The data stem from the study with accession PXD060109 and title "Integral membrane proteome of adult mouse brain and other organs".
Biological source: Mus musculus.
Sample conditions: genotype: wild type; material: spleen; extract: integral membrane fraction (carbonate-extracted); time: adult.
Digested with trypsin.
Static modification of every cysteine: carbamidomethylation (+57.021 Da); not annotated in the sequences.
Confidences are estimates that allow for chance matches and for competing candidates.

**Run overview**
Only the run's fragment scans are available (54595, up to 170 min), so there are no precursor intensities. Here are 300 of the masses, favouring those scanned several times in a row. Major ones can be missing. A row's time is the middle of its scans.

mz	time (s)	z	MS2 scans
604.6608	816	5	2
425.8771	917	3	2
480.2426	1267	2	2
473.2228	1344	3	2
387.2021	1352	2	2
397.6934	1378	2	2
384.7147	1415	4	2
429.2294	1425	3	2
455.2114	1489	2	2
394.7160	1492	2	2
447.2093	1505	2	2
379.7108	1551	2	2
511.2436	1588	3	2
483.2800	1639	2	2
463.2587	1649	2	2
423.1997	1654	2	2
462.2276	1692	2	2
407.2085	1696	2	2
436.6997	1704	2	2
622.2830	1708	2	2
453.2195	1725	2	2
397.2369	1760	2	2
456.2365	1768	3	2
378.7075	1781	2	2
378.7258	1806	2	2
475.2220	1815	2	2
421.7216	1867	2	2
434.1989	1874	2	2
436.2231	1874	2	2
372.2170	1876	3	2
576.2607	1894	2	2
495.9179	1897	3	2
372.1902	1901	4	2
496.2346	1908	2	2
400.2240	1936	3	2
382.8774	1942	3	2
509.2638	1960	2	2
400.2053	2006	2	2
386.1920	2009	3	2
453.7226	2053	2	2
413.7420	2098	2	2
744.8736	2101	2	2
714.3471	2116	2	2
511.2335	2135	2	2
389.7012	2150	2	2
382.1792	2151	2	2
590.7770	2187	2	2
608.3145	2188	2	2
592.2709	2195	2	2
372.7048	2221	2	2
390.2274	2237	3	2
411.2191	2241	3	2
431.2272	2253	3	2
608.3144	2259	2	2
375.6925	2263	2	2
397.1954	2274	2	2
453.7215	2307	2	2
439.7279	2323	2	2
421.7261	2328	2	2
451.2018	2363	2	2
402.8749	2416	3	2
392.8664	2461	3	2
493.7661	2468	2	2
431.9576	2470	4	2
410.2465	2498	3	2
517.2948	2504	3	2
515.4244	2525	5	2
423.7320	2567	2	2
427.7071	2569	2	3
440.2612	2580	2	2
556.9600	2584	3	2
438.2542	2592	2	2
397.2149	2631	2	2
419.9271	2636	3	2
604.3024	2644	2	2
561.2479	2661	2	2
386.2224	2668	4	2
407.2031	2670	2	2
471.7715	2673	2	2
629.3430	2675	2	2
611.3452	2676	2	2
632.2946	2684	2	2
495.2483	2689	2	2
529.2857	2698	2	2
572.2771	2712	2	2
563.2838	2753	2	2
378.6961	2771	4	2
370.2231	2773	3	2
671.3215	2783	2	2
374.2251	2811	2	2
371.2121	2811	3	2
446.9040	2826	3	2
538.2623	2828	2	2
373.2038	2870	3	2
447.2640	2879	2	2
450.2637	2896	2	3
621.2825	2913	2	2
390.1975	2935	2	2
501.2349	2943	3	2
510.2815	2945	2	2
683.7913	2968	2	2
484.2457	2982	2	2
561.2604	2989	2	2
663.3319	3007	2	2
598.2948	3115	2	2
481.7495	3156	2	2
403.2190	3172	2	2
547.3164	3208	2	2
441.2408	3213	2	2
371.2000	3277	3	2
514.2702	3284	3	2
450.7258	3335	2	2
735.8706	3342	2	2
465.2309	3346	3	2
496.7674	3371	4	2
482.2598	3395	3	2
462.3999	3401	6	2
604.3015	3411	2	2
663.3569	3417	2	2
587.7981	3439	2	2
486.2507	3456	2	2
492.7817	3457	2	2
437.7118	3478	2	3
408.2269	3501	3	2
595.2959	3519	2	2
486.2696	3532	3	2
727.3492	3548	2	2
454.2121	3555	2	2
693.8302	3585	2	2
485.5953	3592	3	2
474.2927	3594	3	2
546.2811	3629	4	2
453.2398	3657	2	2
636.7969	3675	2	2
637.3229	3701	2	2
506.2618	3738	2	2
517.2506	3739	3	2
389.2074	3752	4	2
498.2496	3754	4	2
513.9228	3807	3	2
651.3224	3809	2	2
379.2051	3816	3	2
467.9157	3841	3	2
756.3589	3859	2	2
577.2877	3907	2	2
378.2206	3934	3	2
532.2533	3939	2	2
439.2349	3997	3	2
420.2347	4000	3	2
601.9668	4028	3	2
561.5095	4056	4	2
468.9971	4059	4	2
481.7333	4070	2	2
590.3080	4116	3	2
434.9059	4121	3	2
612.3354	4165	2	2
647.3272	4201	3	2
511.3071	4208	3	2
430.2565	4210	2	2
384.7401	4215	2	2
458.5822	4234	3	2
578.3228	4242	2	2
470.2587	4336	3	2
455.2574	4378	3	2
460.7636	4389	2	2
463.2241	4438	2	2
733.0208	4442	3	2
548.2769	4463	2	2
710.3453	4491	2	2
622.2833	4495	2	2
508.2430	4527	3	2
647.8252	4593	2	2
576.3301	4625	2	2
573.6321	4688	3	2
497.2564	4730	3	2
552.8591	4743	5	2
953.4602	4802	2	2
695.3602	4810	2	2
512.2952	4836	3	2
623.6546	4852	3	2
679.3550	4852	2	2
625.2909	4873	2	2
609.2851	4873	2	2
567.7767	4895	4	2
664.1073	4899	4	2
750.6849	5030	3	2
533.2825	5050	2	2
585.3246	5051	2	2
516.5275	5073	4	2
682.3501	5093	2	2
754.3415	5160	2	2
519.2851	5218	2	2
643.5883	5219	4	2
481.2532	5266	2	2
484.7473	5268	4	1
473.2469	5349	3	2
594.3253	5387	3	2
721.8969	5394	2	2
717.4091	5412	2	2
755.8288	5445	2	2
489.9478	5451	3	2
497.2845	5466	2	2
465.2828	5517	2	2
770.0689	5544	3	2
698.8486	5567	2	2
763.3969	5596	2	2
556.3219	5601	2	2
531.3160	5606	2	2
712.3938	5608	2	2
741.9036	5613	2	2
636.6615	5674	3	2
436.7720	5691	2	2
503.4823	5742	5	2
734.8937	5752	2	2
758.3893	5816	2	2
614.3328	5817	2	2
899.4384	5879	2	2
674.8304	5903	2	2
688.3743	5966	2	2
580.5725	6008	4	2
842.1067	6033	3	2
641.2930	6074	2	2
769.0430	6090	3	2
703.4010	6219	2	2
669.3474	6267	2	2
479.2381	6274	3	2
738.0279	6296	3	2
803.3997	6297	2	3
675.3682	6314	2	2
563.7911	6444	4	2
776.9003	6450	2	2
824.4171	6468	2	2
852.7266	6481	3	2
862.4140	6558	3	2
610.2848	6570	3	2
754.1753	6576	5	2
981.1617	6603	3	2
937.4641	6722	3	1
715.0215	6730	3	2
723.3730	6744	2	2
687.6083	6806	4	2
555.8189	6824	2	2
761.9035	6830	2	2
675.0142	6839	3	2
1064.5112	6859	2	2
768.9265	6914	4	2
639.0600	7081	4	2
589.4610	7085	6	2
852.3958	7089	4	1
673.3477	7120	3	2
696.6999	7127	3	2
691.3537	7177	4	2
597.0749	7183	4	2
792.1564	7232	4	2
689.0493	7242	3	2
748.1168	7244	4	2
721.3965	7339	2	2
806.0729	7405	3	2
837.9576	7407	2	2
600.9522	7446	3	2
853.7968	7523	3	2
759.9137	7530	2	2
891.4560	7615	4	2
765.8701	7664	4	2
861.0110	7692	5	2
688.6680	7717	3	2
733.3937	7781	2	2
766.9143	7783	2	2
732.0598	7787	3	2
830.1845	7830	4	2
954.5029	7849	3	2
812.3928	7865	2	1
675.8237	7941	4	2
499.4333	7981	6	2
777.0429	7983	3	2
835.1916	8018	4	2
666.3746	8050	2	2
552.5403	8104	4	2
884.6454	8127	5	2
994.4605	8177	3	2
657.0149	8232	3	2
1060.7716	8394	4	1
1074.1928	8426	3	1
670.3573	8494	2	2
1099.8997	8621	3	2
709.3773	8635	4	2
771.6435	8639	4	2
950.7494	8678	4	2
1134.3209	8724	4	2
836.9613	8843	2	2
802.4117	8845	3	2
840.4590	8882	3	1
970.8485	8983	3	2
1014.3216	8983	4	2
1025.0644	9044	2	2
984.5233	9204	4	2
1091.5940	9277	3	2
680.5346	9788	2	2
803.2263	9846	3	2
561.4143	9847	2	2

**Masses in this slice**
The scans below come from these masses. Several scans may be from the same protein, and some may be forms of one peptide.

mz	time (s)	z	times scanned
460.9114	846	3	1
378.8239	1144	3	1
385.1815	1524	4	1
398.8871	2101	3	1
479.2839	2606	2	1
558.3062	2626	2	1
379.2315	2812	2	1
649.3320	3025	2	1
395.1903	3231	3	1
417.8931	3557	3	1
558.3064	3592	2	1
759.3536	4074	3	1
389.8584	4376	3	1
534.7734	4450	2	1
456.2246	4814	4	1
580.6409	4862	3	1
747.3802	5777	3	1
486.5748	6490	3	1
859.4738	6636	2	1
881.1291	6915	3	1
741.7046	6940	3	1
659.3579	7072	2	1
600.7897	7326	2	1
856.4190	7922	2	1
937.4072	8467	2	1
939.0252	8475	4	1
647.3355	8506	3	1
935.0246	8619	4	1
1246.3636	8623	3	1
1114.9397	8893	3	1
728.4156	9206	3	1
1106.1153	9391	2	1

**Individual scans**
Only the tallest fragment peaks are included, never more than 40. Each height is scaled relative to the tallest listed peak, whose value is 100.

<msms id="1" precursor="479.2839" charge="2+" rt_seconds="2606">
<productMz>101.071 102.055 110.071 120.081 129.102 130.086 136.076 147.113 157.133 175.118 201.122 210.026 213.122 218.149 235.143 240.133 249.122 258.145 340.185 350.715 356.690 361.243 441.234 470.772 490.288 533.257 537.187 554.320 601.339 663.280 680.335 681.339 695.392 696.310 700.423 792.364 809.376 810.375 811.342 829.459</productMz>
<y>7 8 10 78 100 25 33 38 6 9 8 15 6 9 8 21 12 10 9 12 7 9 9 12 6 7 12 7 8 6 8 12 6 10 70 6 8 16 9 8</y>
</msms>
Annotation:
y1: 147.113
y3: 361.243
y4: 490.288
y6: 700.423
y6^2+: 350.715
y7: 829.459
b2: 258.145
y1-H2O: 129.102
y1-NH3: 130.086
b2-H2O: 240.133
b6-NH3: 681.339
precursor-NH3^2+: 470.772
int. EPL: 340.185
int. PLET: 441.234
int. PLETL: 554.320
Imm-E: 102.055
Peptide candidates:
  KEPLETLK (near certain, 99%)
From: Mitochondrial amidoxime reducing component 2 (Mtarc2, Q922Q1) (or a close relative)

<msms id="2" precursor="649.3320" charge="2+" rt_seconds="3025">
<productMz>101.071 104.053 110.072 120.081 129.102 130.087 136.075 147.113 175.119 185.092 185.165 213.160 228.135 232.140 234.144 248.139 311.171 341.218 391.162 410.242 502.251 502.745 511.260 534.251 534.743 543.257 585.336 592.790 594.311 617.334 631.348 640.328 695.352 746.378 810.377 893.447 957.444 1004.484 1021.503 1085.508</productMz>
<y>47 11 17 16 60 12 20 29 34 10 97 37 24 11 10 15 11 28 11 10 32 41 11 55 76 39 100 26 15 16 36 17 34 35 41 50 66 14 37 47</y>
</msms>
Annotation:
y1: 175.119
y2: 232.140
y6: 695.352
y7: 810.377
y8: 957.444
y9: 1085.508
y9^2+: 543.257
y10^2+: 592.790
b2: 213.160
b3: 341.218
y6-CH4SO: 631.348
y7-CH4SO: 746.378
y8-CH4SO: 893.447
y9-CH4SO: 1021.503
y9-CH4SO^2+: 511.260
y9-H2O^2+: 534.251
y9-NH3^2+: 534.743
a2: 185.165
precursor-CH4SO^2+: 617.334
precursor-H2O^2+: 640.328
int. VQ: 228.135
int. QFD: 391.162
Imm-Q: 101.071
Imm-M: 104.053
Imm-F: 120.081
Peptide candidates:
  LVQFDTSM(ox)KGR (near certain, 99%)
From: Mitochondrial amidoxime reducing component 2 (Mtarc2, Q922Q1)

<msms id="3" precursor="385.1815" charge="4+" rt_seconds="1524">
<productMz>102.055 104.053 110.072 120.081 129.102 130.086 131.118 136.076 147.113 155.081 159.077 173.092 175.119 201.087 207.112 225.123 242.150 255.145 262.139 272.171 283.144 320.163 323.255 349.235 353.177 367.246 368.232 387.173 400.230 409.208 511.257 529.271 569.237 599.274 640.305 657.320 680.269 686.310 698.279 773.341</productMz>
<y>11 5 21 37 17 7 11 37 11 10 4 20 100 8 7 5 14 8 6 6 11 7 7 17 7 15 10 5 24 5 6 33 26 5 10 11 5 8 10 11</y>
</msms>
Annotation: no assignments
Peptide candidates: unassigned

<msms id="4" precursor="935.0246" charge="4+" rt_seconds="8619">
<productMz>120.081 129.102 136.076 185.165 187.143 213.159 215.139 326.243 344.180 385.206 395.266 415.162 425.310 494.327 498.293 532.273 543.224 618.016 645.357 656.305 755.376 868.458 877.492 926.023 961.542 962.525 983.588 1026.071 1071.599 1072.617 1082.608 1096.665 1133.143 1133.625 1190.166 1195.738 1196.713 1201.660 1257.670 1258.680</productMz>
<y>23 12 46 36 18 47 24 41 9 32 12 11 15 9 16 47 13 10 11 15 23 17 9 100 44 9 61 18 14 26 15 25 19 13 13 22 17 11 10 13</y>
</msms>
Annotation:
y5: 532.273
y6: 645.357
y9: 983.588
y10: 1096.665
y11: 1195.738
y16^2+: 877.492
y17^2+: 926.023
y18^2+: 961.542
y19^2+: 1026.071
y20^2+: 1082.608
b2: 213.159
b3: 326.243
b4: 425.310
y1-H2O: 129.102
b5-H2O: 494.327
a2: 185.165
int. IT-CO: 187.143
int. IT: 215.139
int. TLE: 344.180
int. LPSS: 385.206
int. PGME: 415.162
int. PGMEQ: 543.224
int. PGMEQI: 656.305
Imm-Y: 136.076
Peptide candidates:
  LVLVSITLENNYLTLEAPGMEQIVLPIKLPSSNK (very likely, 90%)
From: Mitochondrial amidoxime reducing component 2 (Mtarc2, Q922Q1)

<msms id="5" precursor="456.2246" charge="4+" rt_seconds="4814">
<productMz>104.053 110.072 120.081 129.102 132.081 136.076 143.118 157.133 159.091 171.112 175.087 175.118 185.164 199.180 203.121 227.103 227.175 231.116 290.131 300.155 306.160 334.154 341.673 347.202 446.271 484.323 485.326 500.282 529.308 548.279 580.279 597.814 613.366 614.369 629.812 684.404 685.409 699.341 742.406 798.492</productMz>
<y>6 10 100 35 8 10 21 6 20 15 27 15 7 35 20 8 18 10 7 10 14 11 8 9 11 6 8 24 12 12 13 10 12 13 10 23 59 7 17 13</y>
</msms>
Annotation:
y1: 175.118
y3: 347.202
y4: 446.271
y10^2+: 580.279
y11^2+: 629.812
b2: 334.154
y5-CH4SO: 529.308
y10-CH4SO^2+: 548.279
y11-CH4SO^2+: 597.814
a2: 306.160
Imm-M: 104.053
Imm-H: 110.072
Imm-F: 120.081
Imm-W: 159.091
Peptide candidates:
  FWMVVKEDGHM(ox)VTAR (very likely, 90%)
From: Mitochondrial amidoxime reducing component 2 (Mtarc2, Q922Q1)

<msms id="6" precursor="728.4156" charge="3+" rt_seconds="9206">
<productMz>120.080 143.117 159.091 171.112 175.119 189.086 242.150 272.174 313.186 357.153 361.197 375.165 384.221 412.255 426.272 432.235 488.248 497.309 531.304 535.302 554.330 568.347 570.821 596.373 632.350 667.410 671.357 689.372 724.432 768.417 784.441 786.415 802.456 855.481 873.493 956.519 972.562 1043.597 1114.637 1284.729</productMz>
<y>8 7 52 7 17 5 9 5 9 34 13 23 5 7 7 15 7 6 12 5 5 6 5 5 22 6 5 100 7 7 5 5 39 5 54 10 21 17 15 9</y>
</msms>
Annotation:
y1: 175.119
y2: 361.197
y3: 432.235
y4: 531.304
y5: 632.350
y6: 689.372
y7: 802.456
y8: 873.493
y9: 972.562
y10: 1043.597
y11: 1114.637
y13: 1284.729
b2: 189.086
b3: 375.165
b4: 488.248
b8: 786.415
b10: 956.519
y6-H2O: 671.357
y7-H2O: 784.441
y8-H2O: 855.481
b3-H2O: 357.153
int. LG-CO: 143.117
int. LG: 171.112
int. VAA: 242.150
int. AALG: 313.186
Imm-W: 159.091
Peptide candidates:
  STWLGVAALGLAAVALGTVAWR (near certain, 99%)
From: Mitochondrial amidoxime reducing component 2 (Mtarc2, Q922Q1) (or a close relative)

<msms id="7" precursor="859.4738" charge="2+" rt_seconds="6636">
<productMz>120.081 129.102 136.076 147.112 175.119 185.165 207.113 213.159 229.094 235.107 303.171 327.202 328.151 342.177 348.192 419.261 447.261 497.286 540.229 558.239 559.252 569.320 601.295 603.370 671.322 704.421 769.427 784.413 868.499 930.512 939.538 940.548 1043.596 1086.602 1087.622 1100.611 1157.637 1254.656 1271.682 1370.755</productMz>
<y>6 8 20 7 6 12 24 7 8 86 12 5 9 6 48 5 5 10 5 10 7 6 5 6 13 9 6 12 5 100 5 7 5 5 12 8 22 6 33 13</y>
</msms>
Annotation:
y1: 147.112
y5: 603.370
y6: 704.421
y8: 930.512
y9: 1043.596
y10: 1100.611
y11: 1157.637
y12: 1271.682
y13: 1370.755
b2: 235.107
b3: 348.192
b4: 447.261
y1-H2O: 129.102
y12-NH3: 1254.656
y15-NH3^2+: 769.427
b6-NH3: 601.295
a2: 207.113
a4: 419.261
int. IV-CO: 185.165
int. IV: 213.159
int. NGG: 229.094
int. IVN: 327.202
int. PET: 328.151
int. NGGI: 342.177
int. PETTE: 558.239
int. PETTEL: 671.322
Imm-Y: 136.076
Peptide candidates:
  YAIVNGGIPETTELLK (near certain, 99%)
From: Aldehyde dehydrogenase family 3 member A2 (Aldh3a2, P47740)

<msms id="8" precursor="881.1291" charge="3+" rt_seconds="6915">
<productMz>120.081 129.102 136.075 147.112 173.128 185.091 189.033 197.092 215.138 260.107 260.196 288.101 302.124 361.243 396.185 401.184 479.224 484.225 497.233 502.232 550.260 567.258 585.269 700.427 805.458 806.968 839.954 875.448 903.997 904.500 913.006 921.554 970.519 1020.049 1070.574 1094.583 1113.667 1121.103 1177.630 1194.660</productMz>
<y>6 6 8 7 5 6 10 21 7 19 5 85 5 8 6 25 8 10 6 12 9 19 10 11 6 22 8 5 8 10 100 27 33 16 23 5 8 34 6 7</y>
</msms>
Against scan 1, this peptide measures about 1683.81 Da heavier. Shared peaks include scan 1's y1, y3 and y6.
Annotation:
y1: 147.112
y2: 260.196
y3: 361.243
y6: 700.427
y9: 1113.667
y14^2+: 806.968
y16^2+: 913.006
y17^2+: 970.519
y18^2+: 1020.049
y19^2+: 1070.574
y20^2+: 1121.103
y21^2+: 1177.630
b1: 189.033
b2: 288.101
b3: 401.184
b4: 502.232
y1-H2O: 129.102
y16-H2O^2+: 903.997
y16-NH3^2+: 904.500
b4-H2O: 484.225
b5-H2O: 585.269
a2: 260.107
precursor-NH3^3+: 875.448
int. LT: 215.138
Peptide candidates:
  (fo)-CVLTTVDPDTGIIDRKEPLETLK (very likely, 90%)
From: Mitochondrial amidoxime reducing component 2 (Mtarc2, Q922Q1)

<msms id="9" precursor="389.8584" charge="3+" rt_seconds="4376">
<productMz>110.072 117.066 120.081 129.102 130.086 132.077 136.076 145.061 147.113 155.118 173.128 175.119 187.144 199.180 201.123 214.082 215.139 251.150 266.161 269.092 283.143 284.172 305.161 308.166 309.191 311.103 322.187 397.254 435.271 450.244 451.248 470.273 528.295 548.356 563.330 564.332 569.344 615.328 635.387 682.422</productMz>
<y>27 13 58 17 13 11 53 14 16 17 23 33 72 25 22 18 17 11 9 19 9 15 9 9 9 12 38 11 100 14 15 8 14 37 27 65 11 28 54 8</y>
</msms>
Annotation:
y1: 147.113
y2: 284.172
y3: 397.254
y4: 528.295
y5: 615.328
y5^2+: 308.166
y1-H2O: 129.102
y1-NH3: 130.086
y2-H2O: 266.161
Imm-H: 110.072
Imm-F: 120.081
Imm-Y: 136.076
Peptide candidates:
  NQFYSMLHK (near certain, 99%)
From: Calcium homeostasis modulator protein 6 (Calhm6, Q8C9E8)

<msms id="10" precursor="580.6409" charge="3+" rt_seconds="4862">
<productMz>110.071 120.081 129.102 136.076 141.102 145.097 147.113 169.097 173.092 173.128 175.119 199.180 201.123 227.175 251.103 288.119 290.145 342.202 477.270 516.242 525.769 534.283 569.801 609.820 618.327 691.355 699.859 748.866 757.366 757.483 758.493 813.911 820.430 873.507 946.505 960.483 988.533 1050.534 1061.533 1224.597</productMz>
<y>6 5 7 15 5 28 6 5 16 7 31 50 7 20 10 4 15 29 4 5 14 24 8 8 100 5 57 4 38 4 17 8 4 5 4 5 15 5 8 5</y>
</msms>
Annotation:
y1: 175.119
y2: 290.145
y4: 516.242
y9^2+: 534.283
y10^2+: 569.801
y11^2+: 618.327
y12^2+: 699.859
y13^2+: 757.366
y14^2+: 813.911
b2: 227.175
b3: 342.202
y9-NH3: 1050.534
y9-NH3^2+: 525.769
a2: 199.180
int. PA-CO: 141.102
int. PA: 169.097
Imm-Y: 136.076
Peptide candidates:
  LLDYPAPGLQRPEDR (near certain, 99%)
From: Equilibrative nucleoside transporter 3 (Slc29a3, Q99P65)

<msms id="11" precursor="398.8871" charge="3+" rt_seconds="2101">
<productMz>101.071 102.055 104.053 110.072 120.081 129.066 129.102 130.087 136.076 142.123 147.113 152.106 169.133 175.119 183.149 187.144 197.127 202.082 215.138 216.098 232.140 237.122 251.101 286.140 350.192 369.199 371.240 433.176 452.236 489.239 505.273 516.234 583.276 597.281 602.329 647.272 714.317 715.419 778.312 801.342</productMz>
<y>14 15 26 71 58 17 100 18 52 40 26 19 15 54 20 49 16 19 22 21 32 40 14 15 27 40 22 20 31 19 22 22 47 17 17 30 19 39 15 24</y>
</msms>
Annotation:
y1: 175.119
y5: 505.273
y7: 715.419
b9-H2O^2+: 452.236
a2: 237.122
Imm-Y: 136.076
Peptide candidates:
  TYSKPISGSVR (very likely, 90%)
From: Receptor-type tyrosine-protein phosphatase beta (Ptprb, B2RU80)

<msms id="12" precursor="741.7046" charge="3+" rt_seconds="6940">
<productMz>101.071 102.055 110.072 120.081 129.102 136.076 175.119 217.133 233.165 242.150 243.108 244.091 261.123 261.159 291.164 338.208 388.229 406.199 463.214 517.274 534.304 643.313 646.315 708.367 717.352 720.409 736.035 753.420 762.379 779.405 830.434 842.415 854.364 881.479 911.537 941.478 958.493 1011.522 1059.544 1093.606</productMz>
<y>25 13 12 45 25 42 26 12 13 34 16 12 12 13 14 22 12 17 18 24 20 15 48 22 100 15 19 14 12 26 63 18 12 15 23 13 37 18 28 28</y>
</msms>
Annotation:
y1: 175.119
y3: 388.229
y4: 517.274
y5: 646.315
y6: 717.352
y7: 830.434
y8: 958.493
y9: 1059.544
b3: 338.208
b6: 708.367
b7: 779.405
y8-NH3: 941.478
b7-NH3: 762.379
precursor-NH3^3+: 736.035
int. LQ: 242.150
int. QN: 243.108
int. EN: 244.091
Imm-Q: 101.071
Imm-E: 102.055
Peptide candidates:
  (pyro)-QILQNQAAENATQLAEENVR (near certain, 99%)
From: Calcium homeostasis modulator protein 6 (Calhm6, Q8C9E8)

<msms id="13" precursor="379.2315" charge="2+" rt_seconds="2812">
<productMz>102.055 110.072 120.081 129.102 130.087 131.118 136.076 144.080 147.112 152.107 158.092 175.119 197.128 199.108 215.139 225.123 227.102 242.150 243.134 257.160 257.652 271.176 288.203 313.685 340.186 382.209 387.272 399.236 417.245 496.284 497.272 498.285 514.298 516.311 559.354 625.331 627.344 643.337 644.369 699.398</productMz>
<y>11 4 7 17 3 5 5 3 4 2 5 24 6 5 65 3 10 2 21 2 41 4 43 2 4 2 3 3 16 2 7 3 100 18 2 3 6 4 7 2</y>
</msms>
Annotation:
y1: 175.119
y2: 288.203
y3: 387.272
y4: 516.311
b3: 242.150
y1-NH3: 158.092
y2-NH3: 271.176
Imm-E: 102.055
Peptide candidates:
  GLAEVLR (toss-up, 45%)
  anything else (toss-up, 55%)
From: Voltage-gated delayed rectifier potassium channel KCNH4 (Kcnh4, A2A5F7), if the peptide is right

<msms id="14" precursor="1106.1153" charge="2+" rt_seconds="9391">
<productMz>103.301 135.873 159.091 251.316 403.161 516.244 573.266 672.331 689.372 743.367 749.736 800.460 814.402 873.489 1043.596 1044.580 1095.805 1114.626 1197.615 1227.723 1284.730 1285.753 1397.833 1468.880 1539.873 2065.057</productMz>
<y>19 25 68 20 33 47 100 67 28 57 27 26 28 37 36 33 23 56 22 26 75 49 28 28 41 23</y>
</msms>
Compared with scan 6, this peptide measures about 27.99 Da heavier. The peaks in common include scan 6's y6, y8, y10, y11 and y13. Moved by the same mass: scan 6's b3 to 403.161, b4 to 516.244, b8 to 814.402.
Annotation:
y6: 689.372
y8: 873.489
y10: 1043.596
y11: 1114.626
y12: 1227.723
y13: 1284.730
y14: 1397.833
y15: 1468.880
y16: 1539.873
b3: 403.161
b4: 516.244
b5: 573.266
b6: 672.331
b7: 743.367
b8: 814.402
Imm-W: 159.091
Peptide candidates:
  (fo)-STWLGVAALGLAAVALGTVAWR (very likely, 85%)
  anything else (long shot, 15%)
From: Mitochondrial amidoxime reducing component 2 (Mtarc2, Q922Q1) (or a close relative)

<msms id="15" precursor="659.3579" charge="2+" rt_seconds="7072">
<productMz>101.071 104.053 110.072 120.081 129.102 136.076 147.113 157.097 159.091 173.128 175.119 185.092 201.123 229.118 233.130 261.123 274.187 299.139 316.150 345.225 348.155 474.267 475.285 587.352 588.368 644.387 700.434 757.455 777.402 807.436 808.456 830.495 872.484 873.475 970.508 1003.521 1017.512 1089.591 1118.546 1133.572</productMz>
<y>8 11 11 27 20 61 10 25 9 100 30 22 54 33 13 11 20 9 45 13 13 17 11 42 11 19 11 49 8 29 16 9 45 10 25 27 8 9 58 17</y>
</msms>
Annotation:
y1: 147.113
y4: 475.285
y5: 588.368
y7: 830.495
y9: 1089.591
b2: 229.118
y1-H2O: 129.102
a2: 201.123
Imm-Q: 101.071
Imm-M: 104.053
Peptide candidates:
  VEMQEILSQLK (near certain, 99%)
From: Calcium homeostasis modulator protein 6 (Calhm6, Q8C9E8)
Probably co-isolated: SLDMDGIIAEVR (2+, m/z 659.84): y1 175.119, y2 274.187, b3 316.150, y4 474.267, y5 587.352, y6 700.434, y7 757.455, y8 872.484, y9 1003.521, y10 1118.546

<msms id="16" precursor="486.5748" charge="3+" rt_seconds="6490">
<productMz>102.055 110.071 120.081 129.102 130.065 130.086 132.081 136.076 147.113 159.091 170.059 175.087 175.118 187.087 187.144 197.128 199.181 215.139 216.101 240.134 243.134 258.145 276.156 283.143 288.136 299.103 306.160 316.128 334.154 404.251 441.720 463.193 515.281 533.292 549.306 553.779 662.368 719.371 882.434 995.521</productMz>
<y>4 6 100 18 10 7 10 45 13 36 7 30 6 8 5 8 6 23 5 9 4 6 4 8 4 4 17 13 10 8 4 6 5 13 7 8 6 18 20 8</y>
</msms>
Annotation:
y1: 147.113
y2: 276.156
y3: 404.251
y4: 533.292
y5: 719.371
y6: 882.434
y6^2+: 441.720
y7: 995.521
b2: 334.154
b3: 463.193
y1-H2O: 129.102
y1-NH3: 130.086
y2-H2O: 258.145
y4-H2O: 515.281
y8-H2O^2+: 553.779
a2: 306.160
int. EI-CO: 215.139
int. EI: 243.134
int. WE-CO: 288.136
int. WE: 316.128
Imm-E: 102.055
Imm-F: 120.081
Imm-Y: 136.076
Imm-W: 159.091
Peptide candidates:
  FWEIYWEKEK (near certain, 99%)
From: Calcium homeostasis modulator protein 6 (Calhm6, Q8C9E8)

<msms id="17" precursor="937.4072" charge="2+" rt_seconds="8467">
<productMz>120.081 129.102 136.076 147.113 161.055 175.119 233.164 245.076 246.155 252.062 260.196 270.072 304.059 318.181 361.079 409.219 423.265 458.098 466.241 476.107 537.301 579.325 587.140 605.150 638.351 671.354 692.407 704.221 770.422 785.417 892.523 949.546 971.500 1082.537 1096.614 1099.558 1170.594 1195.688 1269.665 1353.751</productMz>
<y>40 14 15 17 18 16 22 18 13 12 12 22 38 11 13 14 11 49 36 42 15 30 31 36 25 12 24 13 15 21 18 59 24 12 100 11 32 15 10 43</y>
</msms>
Annotation:
y1: 147.113
y2: 260.196
y3: 423.265
y4: 537.301
y5: 638.351
y6: 785.417
y7: 971.500
y8: 1099.558
y9: 1170.594
y10: 1269.665
b2: 304.059
b3: 361.079
b4: 476.107
b5: 605.150
b6: 704.221
y1-H2O: 129.102
y8-NH3: 1082.537
b4-H2O: 458.098
b5-H2O: 587.140
int. DE: 245.076
Imm-F: 120.081
Imm-Y: 136.076
Peptide candidates:
  (fo)-DCGDEVAQWFTNYLK (very likely, 90%)
From: Mitochondrial amidoxime reducing component 2 (Mtarc2, Q922Q1)

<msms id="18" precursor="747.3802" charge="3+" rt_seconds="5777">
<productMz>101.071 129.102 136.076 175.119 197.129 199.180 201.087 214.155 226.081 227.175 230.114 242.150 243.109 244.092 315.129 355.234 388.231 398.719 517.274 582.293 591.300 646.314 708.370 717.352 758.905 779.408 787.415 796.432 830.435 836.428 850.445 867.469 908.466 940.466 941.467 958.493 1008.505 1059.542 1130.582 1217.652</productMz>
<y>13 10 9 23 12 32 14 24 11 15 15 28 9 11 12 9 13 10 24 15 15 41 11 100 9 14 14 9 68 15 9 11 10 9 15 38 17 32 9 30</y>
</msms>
Compared with scan 12, the neutral mass is about 17.03 Da heavier. The peaks in common include scan 12's y1, y3, y4, y5, y6, y7, y8 and y9. Moved by the same mass: that scan's b3 to 355.234, b7 to 796.432.
Annotation:
y1: 175.119
y3: 388.231
y4: 517.274
y5: 646.314
y6: 717.352
y7: 830.435
y8: 958.493
y9: 1059.542
y10: 1130.582
b2: 242.150
b3: 355.234
b7: 796.432
b8: 867.469
y8-NH3: 941.467
b6-NH3: 708.370
b7-NH3: 779.408
b8-NH3: 850.445
a1: 101.071
a2: 214.155
int. IL-CO: 199.180
int. AE: 201.087
int. EN-H2O: 226.081
int. IL: 227.175
int. TQ: 230.114
int. QN: 243.109
int. EN: 244.092
int. AEN: 315.129
Peptide candidates:
  QILQNQAAENATQLAEENVR (near certain, 99%)
From: Calcium homeostasis modulator protein 6 (Calhm6, Q8C9E8)

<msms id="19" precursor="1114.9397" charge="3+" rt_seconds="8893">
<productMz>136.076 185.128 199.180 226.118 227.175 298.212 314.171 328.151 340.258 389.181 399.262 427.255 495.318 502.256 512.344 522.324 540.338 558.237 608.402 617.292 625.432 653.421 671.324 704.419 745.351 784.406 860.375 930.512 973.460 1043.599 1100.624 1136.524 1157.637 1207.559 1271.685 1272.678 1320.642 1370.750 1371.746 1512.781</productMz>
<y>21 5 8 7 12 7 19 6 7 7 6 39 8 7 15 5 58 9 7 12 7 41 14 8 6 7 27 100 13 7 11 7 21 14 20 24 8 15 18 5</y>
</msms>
Compared with scan 7, this peptide measures about 1624.86 Da heavier. Recurring here: that scan's y6, y8, y9, y10, y11, y12 and y13.
Annotation:
y6: 704.419
y8: 930.512
y9: 1043.599
y10: 1100.624
y11: 1157.637
y12: 1271.685
y13: 1370.750
b2: 227.175
b3: 298.212
b4: 427.255
b5: 540.338
b6: 653.421
b13: 1512.781
b5-H2O: 522.324
a2: 199.180
a4: 399.262
a5: 512.344
a6: 625.432
int. LA: 185.128
int. PQ: 226.118
int. LAE: 314.171
int. PET: 328.151
int. PQY: 389.181
int. PETTE: 558.237
int. PQYLD: 617.292
int. PETTEL: 671.324
int. PQYLDQ: 745.351
Imm-Y: 136.076
y12 isotope: 1272.678
y13 isotope: 1371.746
Peptide candidates:
  ILAELLPQYLDQDLYAIVNGGIPETTELLK (very likely, 90%)
From: Aldehyde dehydrogenase family 3 member A2 (Aldh3a2, P47740)

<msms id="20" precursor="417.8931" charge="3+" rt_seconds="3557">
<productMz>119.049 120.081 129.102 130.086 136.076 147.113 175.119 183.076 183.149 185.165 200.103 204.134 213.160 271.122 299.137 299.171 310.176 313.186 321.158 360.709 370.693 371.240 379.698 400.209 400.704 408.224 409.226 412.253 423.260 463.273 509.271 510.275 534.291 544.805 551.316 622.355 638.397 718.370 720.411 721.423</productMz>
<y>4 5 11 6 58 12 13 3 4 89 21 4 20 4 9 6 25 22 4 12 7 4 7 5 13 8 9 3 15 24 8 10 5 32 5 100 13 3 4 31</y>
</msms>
Annotation:
y1: 175.119
y3: 371.240
y6: 638.397
y8^2+: 463.273
y9^2+: 544.805
a2: 299.137
Imm-Y: 136.076
Peptide candidates:
  YYMRPVAPVR (near certain, 99%)
From: Equilibrative nucleoside transporter 3 (Slc29a3, Q99P65)

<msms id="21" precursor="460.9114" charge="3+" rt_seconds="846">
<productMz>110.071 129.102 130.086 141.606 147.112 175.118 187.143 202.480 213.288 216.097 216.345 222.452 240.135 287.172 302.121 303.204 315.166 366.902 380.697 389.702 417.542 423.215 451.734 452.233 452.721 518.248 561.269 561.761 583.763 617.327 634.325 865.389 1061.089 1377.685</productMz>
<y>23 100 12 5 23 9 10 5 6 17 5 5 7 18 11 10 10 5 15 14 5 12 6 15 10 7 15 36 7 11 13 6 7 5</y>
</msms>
Annotation: no assignments
Peptide candidates: no confident match

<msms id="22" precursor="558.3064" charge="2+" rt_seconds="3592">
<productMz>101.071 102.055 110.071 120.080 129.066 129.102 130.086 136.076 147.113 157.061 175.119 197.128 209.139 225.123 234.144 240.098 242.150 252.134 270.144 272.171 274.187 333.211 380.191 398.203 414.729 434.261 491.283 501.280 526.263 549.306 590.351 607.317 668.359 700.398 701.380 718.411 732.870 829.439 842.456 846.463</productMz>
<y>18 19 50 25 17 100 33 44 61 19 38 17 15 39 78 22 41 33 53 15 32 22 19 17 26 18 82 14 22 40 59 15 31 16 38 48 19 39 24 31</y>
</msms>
Annotation:
y1: 147.113
y2: 234.144
y3: 333.211
y4: 434.261
y5: 491.283
y6: 590.351
y7: 718.411
y8: 846.463
b1: 157.061
b2: 270.144
b3: 398.203
b4: 526.263
y1-H2O: 129.102
y1-NH3: 130.086
y7-H2O: 700.398
y7-NH3: 701.380
y8-NH3: 829.439
y8-H2O^2+: 414.729
b2-H2O: 252.134
b3-H2O: 380.191
b5-H2O: 607.317
a1: 129.066
a2: 242.150
precursor-H2O^2+: 549.306
Imm-Q: 101.071
Peptide candidates:
  (fo)-QLQQVGTVSK (very likely, 90%)
From: Mitochondrial amidoxime reducing component 2 (Mtarc2, Q922Q1)

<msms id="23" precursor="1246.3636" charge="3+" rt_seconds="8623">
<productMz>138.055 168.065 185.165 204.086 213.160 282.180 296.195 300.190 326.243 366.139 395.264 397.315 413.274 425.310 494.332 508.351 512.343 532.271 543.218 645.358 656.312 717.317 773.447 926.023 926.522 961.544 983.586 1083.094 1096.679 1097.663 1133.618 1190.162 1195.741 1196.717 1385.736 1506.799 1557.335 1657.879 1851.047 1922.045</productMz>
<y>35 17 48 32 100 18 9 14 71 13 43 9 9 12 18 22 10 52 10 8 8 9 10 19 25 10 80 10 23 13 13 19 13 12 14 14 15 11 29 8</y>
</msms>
Same neutral mass as scan 4, in a different charge state and at about the same time. The peaks in common include that scan's b4, y5, y6, y9, y10, y11, y17^2+ and y18^2+.
Annotation:
y5: 532.271
y6: 645.358
y7: 773.447
y9: 983.586
y10: 1096.679
y11: 1195.741
y17: 1851.047
y17^2+: 926.023
y18^2+: 961.544
b2: 213.160
b3: 326.243
b4: 425.310
b5: 512.343
b5-H2O: 494.332
a2: 185.165
a4: 397.315
int. LVS-H2O: 282.180
int. LVS: 300.190
int. LVSI: 413.274
y17^2+ isotope: 926.522
Peptide candidates:
  LVLVSITLENNYLTLEAPGMEQIVLPIKLPSSNK (very likely, 90%)
From: Mitochondrial amidoxime reducing component 2 (Mtarc2, Q922Q1)

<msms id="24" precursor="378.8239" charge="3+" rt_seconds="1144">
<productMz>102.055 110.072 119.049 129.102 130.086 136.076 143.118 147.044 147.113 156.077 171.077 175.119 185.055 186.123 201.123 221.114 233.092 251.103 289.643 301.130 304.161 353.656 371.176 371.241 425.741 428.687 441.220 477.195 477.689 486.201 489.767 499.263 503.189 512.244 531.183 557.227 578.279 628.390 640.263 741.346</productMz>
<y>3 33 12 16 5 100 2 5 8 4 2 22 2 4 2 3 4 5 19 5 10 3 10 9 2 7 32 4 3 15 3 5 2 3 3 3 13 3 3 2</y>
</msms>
Annotation:
y1: 175.119
y2: 304.161
y3: 441.220
y3^2+: 221.114
y4: 578.279
y4^2+: 289.643
y5: 741.346
y5^2+: 371.176
y6^2+: 428.687
y7^2+: 486.201
y7-H2O^2+: 477.195
y7-NH3^2+: 477.689
a2: 251.103
int. YH: 301.130
int. DDYH: 531.183
Imm-E: 102.055
Imm-H: 110.072
Imm-Y: 136.076
Peptide candidates:
  YDDYHHER (near certain, 99%)
From: Splicing factor 1 (Sf1, F6SRV1)

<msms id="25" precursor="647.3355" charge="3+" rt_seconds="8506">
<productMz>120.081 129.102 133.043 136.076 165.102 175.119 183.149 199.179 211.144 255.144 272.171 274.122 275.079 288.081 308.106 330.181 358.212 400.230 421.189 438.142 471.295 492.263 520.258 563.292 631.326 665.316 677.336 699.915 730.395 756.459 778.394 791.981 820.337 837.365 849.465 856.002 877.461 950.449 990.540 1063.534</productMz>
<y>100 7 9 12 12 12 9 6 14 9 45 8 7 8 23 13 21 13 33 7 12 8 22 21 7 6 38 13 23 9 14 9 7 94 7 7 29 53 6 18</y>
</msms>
Annotation:
y1: 175.119
y2: 272.171
y3: 400.230
y4: 563.292
y5: 677.336
y6: 837.365
y7: 950.449
y8: 1063.534
b2: 308.106
b3: 421.189
b4: 520.258
b6: 730.395
b7: 877.461
b8: 990.540
y2-NH3: 255.144
y6-NH3: 820.337
a4: 492.263
a7: 849.465
int. PL-CO: 183.149
int. PL: 211.144
int. CL: 274.122
int. CN: 275.079
int. PLF: 358.212
int. CNY: 438.142
int. PLFL: 471.295
Imm-F: 120.081
Imm-C(cam): 133.043
Imm-Y: 136.076
Peptide candidates:
  FCLVPLFLLCNYQPR (near certain, 99%)
From: Equilibrative nucleoside transporter 3 (Slc29a3, Q99P65)

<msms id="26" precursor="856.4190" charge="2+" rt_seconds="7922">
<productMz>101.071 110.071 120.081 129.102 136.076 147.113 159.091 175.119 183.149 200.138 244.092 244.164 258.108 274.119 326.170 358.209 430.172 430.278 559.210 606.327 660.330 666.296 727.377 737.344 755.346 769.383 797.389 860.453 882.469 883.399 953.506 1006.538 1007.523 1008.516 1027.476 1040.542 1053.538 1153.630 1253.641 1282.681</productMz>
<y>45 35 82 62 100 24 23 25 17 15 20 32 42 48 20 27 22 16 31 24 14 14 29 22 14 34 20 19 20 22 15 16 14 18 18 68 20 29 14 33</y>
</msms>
Annotation:
y1: 147.113
y2: 244.164
y3: 358.209
y5: 606.327
y6: 769.383
y7: 882.469
y8: 953.506
y9: 1040.542
y10: 1153.630
y11: 1282.681
b3: 430.172
b4: 559.210
y1-H2O: 129.102
a2: 274.119
Imm-Q: 101.071
Imm-F: 120.081
Imm-Y: 136.076
Imm-W: 159.091
Peptide candidates:
  DWQEISALYTFNPK (near certain, 99%)
From: Calcium homeostasis modulator protein 6 (Calhm6, Q8C9E8)
Probably co-isolated: EGAAHAFAQYNLDQFTPVKIEGYEDQVLITEHGDLGNGK (5+, m/z 855.82): b3 258.108, y7 660.330, b8 755.346, y8 797.389, b9 883.399, y10 1027.476, y12 1253.641

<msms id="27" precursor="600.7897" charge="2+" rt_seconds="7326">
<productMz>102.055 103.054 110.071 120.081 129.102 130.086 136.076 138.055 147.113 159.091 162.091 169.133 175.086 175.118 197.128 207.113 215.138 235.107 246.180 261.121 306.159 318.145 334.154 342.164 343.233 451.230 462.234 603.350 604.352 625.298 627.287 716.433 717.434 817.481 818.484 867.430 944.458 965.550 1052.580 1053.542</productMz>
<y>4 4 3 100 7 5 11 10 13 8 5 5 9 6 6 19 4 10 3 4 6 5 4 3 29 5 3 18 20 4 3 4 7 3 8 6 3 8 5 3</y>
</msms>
Compared with scan 16, this peptide measures about 257.14 Da lighter. Recurring here: that scan's b2 and y1. Shifted by that mass: that scan's y5 to 462.234 (y3 here), y6 to 625.298 (y4 here).
Annotation:
y1: 147.113
y3: 462.234
y4: 625.298
y6: 867.430
b2: 334.154
y1-H2O: 129.102
y1-NH3: 130.086
a2: 306.159
Imm-E: 102.055
Imm-F: 120.081
Imm-Y: 136.076
Imm-W: 159.091
Peptide candidates:
  FWEIYWEK (near certain, 99%)
From: Calcium homeostasis modulator protein 6 (Calhm6, Q8C9E8)
Probably co-isolated: FSFTLPYPVK (2+, m/z 599.83): b2 235.107, y2 246.180, y3 343.233, y5 603.350, y6 716.433, y7 817.481

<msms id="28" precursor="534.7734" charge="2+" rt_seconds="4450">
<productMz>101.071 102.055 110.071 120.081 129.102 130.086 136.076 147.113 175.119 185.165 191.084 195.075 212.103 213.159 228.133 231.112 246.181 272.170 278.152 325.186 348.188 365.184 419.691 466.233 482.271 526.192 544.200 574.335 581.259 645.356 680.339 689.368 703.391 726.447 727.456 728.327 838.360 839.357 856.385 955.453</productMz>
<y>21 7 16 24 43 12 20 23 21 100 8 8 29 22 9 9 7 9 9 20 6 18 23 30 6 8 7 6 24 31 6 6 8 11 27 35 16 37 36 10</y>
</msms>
Relative to scan 2, the neutral mass is about 229.12 Da lighter. Recurring here: that scan's b2. Shifted by that mass: that scan's y6 to 466.233 (y4 here), y7 to 581.259 (y5 here), y8 to 728.327 (y6 here), y9 to 856.385 (y7 here).
Annotation:
y1: 147.113
y2: 278.152
y3: 365.184
y4: 466.233
y5: 581.259
y6: 728.327
y7: 856.385
y8: 955.453
b2: 213.159
y1-H2O: 129.102
y1-NH3: 130.086
y7-NH3: 839.357
y7-H2O^2+: 419.691
a2: 185.165
int. VQ: 228.133
Imm-Q: 101.071
Imm-F: 120.081
Peptide candidates:
  LVQFDTSMK (near certain, 99%)
From: Mitochondrial amidoxime reducing component 2 (Mtarc2, Q922Q1)

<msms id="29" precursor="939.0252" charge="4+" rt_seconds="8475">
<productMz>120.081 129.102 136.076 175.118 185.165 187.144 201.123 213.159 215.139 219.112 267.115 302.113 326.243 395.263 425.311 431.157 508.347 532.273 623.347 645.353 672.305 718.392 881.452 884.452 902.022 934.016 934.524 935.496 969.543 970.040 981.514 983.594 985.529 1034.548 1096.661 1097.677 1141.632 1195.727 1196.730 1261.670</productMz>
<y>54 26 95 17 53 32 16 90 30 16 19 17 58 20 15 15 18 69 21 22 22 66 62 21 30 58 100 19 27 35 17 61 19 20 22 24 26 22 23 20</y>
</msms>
Against scan 4, the neutral mass is about 16.00 Da heavier. Shared peaks include scan 4's b2, b3, b4, y5, y6, y9, y10 and y11. Shifted by that mass, divided by the ion's charge: that scan's y17^2+ to 934.016, y18^2+ to 969.543.
Annotation:
y5: 532.273
y6: 645.353
y9: 983.594
y10: 1096.661
y11: 1195.727
y17^2+: 934.016
y18^2+: 969.543
b2: 213.159
b3: 326.243
b4: 425.311
y1-H2O: 129.102
y17-CH4SO^2+: 902.022
a2: 185.165
precursor-H2O^4+: 934.524
int. IT-CO: 187.144
int. SI: 201.123
int. IT: 215.139
int. PGM(ox)E: 431.157
int. PGM(ox)EQI: 672.305
Imm-Y: 136.076
y18^2+ isotope: 970.040
y11 isotope: 1196.730
Peptide candidates:
  LVLVSITLENNYLTLEAPGM(ox)EQIVLPIKLPSSNK (very likely, 90%)
From: Mitochondrial amidoxime reducing component 2 (Mtarc2, Q922Q1)

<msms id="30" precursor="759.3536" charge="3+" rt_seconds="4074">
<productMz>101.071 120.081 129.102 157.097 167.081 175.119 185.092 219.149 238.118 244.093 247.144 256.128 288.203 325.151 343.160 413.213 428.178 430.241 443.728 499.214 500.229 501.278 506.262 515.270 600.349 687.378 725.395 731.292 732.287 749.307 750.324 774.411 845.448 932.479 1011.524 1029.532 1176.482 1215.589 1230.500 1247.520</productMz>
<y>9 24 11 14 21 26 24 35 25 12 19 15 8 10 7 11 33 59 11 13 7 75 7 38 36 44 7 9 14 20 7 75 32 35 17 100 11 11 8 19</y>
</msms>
Annotation:
y1: 175.119
y4: 430.241
y5: 501.278
y6: 600.349
y7: 687.378
y8: 774.411
y9: 845.448
y10: 932.479
y11: 1029.532
y11^2+: 515.270
y13: 1215.589
b2: 247.144
b7: 749.307
b11: 1176.482
b12: 1247.520
y4-NH3: 413.213
y11-H2O: 1011.524
y11-H2O^2+: 506.262
b7-NH3: 732.287
b12-NH3: 1230.500
a2: 219.149
int. PS-CO: 157.097
int. PS-H2O: 167.081
int. PS: 185.092
int. APS-H2O: 238.118
int. QD: 244.093
int. APS: 256.128
int. PSAS: 343.160
int. PSQD: 428.178
int. PSQDA: 499.214
Imm-Q: 101.071
Imm-F: 120.081
Peptide candidates:
  VFSGEDNPSQDAPSASSVAPASR (near certain, 99%)
From: Equilibrative nucleoside transporter 3 (Slc29a3, Q99P65)

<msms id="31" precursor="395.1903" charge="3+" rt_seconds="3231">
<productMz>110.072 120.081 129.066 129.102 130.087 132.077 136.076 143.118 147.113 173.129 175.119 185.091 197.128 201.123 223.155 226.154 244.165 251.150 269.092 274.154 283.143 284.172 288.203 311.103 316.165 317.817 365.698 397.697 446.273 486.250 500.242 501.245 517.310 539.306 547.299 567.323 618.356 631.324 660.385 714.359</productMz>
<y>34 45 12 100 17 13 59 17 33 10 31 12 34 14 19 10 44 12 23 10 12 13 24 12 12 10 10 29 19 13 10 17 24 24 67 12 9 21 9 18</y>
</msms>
Relative to scan 9, this peptide measures about 16.00 Da heavier. The peaks in common include scan 9's y1 and y2. Shifted by that mass, divided by the ion's charge: scan 9's y5 to 631.324, y5^2+ to 316.165.
Annotation:
y1: 147.113
y2: 284.172
y5: 631.324
y5^2+: 316.165
y6^2+: 397.697
y1-H2O: 129.102
y1-NH3: 130.087
y5-CH4SO: 567.323
y6-CH4SO^2+: 365.698
Imm-H: 110.072
Imm-F: 120.081
Imm-Y: 136.076
Peptide candidates:
  NQFYSM(ox)LHK (near certain, 99%)
From: Calcium homeostasis modulator protein 6 (Calhm6, Q8C9E8)

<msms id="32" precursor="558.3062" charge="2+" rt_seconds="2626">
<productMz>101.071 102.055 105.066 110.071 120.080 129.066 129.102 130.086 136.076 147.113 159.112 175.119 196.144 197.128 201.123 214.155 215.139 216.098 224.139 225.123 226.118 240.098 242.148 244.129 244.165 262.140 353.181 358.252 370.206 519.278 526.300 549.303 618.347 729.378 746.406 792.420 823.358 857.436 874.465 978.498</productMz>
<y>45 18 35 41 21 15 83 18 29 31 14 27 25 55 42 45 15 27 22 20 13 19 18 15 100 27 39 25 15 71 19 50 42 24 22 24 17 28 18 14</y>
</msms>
Annotation:
y1: 147.113
y2: 262.140
y5: 519.278
y6: 618.347
y7: 746.406
y8: 874.465
b2: 242.148
b3: 370.206
y1-H2O: 129.102
y1-NH3: 130.086
y2-H2O: 244.129
y7-NH3: 729.378
y8-NH3: 857.436
b2-H2O: 224.139
b2-NH3: 225.123
b3-NH3: 353.181
a1: 101.071
a2: 214.155
precursor-H2O^2+: 549.303
int. TV: 201.123
Peptide candidates:
  QLQQVGTVS(fo)K (very likely, 90%)
From: Mitochondrial amidoxime reducing component 2 (Mtarc2, Q922Q1)

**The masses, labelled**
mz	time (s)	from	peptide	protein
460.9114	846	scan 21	unlabelled	-
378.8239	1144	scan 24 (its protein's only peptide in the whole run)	YDDYHHER	Sf1 (rests on one peptide)
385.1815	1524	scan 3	unlabelled	-
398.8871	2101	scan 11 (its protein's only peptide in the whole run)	TYSKPISGSVR	Ptprb (rests on one peptide)
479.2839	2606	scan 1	KEPLETLK	Mtarc2 (or a close relative)
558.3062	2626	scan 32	QLQQVGTVS(fo)K	Mtarc2
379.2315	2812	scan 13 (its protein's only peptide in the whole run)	GLAEVLR (only a guess)	Kcnh4, if the peptide is right (rests on one peptide)
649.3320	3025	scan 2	LVQFDTSM(ox)KGR	Mtarc2
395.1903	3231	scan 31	NQFYSM(ox)LHK	Calhm6
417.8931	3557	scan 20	YYMRPVAPVR	Slc29a3
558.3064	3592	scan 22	(fo)-QLQQVGTVSK	Mtarc2
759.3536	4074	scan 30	VFSGEDNPSQDAPSASSVAPASR	Slc29a3
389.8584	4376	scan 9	NQFYSMLHK	Calhm6
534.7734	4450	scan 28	LVQFDTSMK	Mtarc2
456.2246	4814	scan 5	FWMVVKEDGHM(ox)VTAR	Mtarc2
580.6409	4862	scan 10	LLDYPAPGLQRPEDR	Slc29a3
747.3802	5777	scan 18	QILQNQAAENATQLAEENVR	Calhm6
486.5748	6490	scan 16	FWEIYWEKEK	Calhm6
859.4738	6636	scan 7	YAIVNGGIPETTELLK	Aldh3a2
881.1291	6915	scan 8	(fo)-CVLTTVDPDTGIIDRKEPLETLK	Mtarc2
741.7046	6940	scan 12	(pyro)-QILQNQAAENATQLAEENVR	Calhm6
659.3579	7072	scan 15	VEMQEILSQLK	Calhm6
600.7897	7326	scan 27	FWEIYWEK	Calhm6
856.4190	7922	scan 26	DWQEISALYTFNPK	Calhm6
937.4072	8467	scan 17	(fo)-DCGDEVAQWFTNYLK	Mtarc2
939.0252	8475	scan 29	LVLVSITLENNYLTLEAPGM(ox)EQIVLPIKLPSSNK	Mtarc2
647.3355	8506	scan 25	FCLVPLFLLCNYQPR	Slc29a3
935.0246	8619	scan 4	LVLVSITLENNYLTLEAPGMEQIVLPIKLPSSNK	Mtarc2
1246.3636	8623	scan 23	LVLVSITLENNYLTLEAPGMEQIVLPIKLPSSNK	Mtarc2
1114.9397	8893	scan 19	ILAELLPQYLDQDLYAIVNGGIPETTELLK	Aldh3a2
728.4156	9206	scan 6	STWLGVAALGLAAVALGTVAWR	Mtarc2 (or a close relative)
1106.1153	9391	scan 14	(fo)-STWLGVAALGLAAVALGTVAWR	Mtarc2 (or a close relative)

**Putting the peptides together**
- Scans 1, 2, 4, 5, 6, 8, 14, 17, 22, 23, 28, 29 and 32: 9 peptides of Mitochondrial amidoxime reducing component 2 (Mtarc2, Q922Q1). These scans cover residues 20-41, 50-59, 92-106, 111-144, 159-173, 179-189 and 274-296 of its 338 residues. 2 of the peptides could also come from a close relative.
- Scans 7 and 19: 2 peptides of Aldehyde dehydrogenase family 3 member A2 (Aldh3a2, P47740). These scans cover residues 146-175 of its 484 residues.
- Scans 9, 12, 15, 16, 18, 26, 27 and 31: 6 peptides of Calcium homeostasis modulator protein 6 (Calhm6, Q8C9E8). These scans cover residues 159-169, 207-236 and 254-276 of its 313 residues.
- Scans 10, 20, 25 and 30: 4 peptides of Equilibrative nucleoside transporter 3 (Slc29a3, Q99P65). These scans cover residues 35-49, 259-291 and 387-401 of its 475 residues.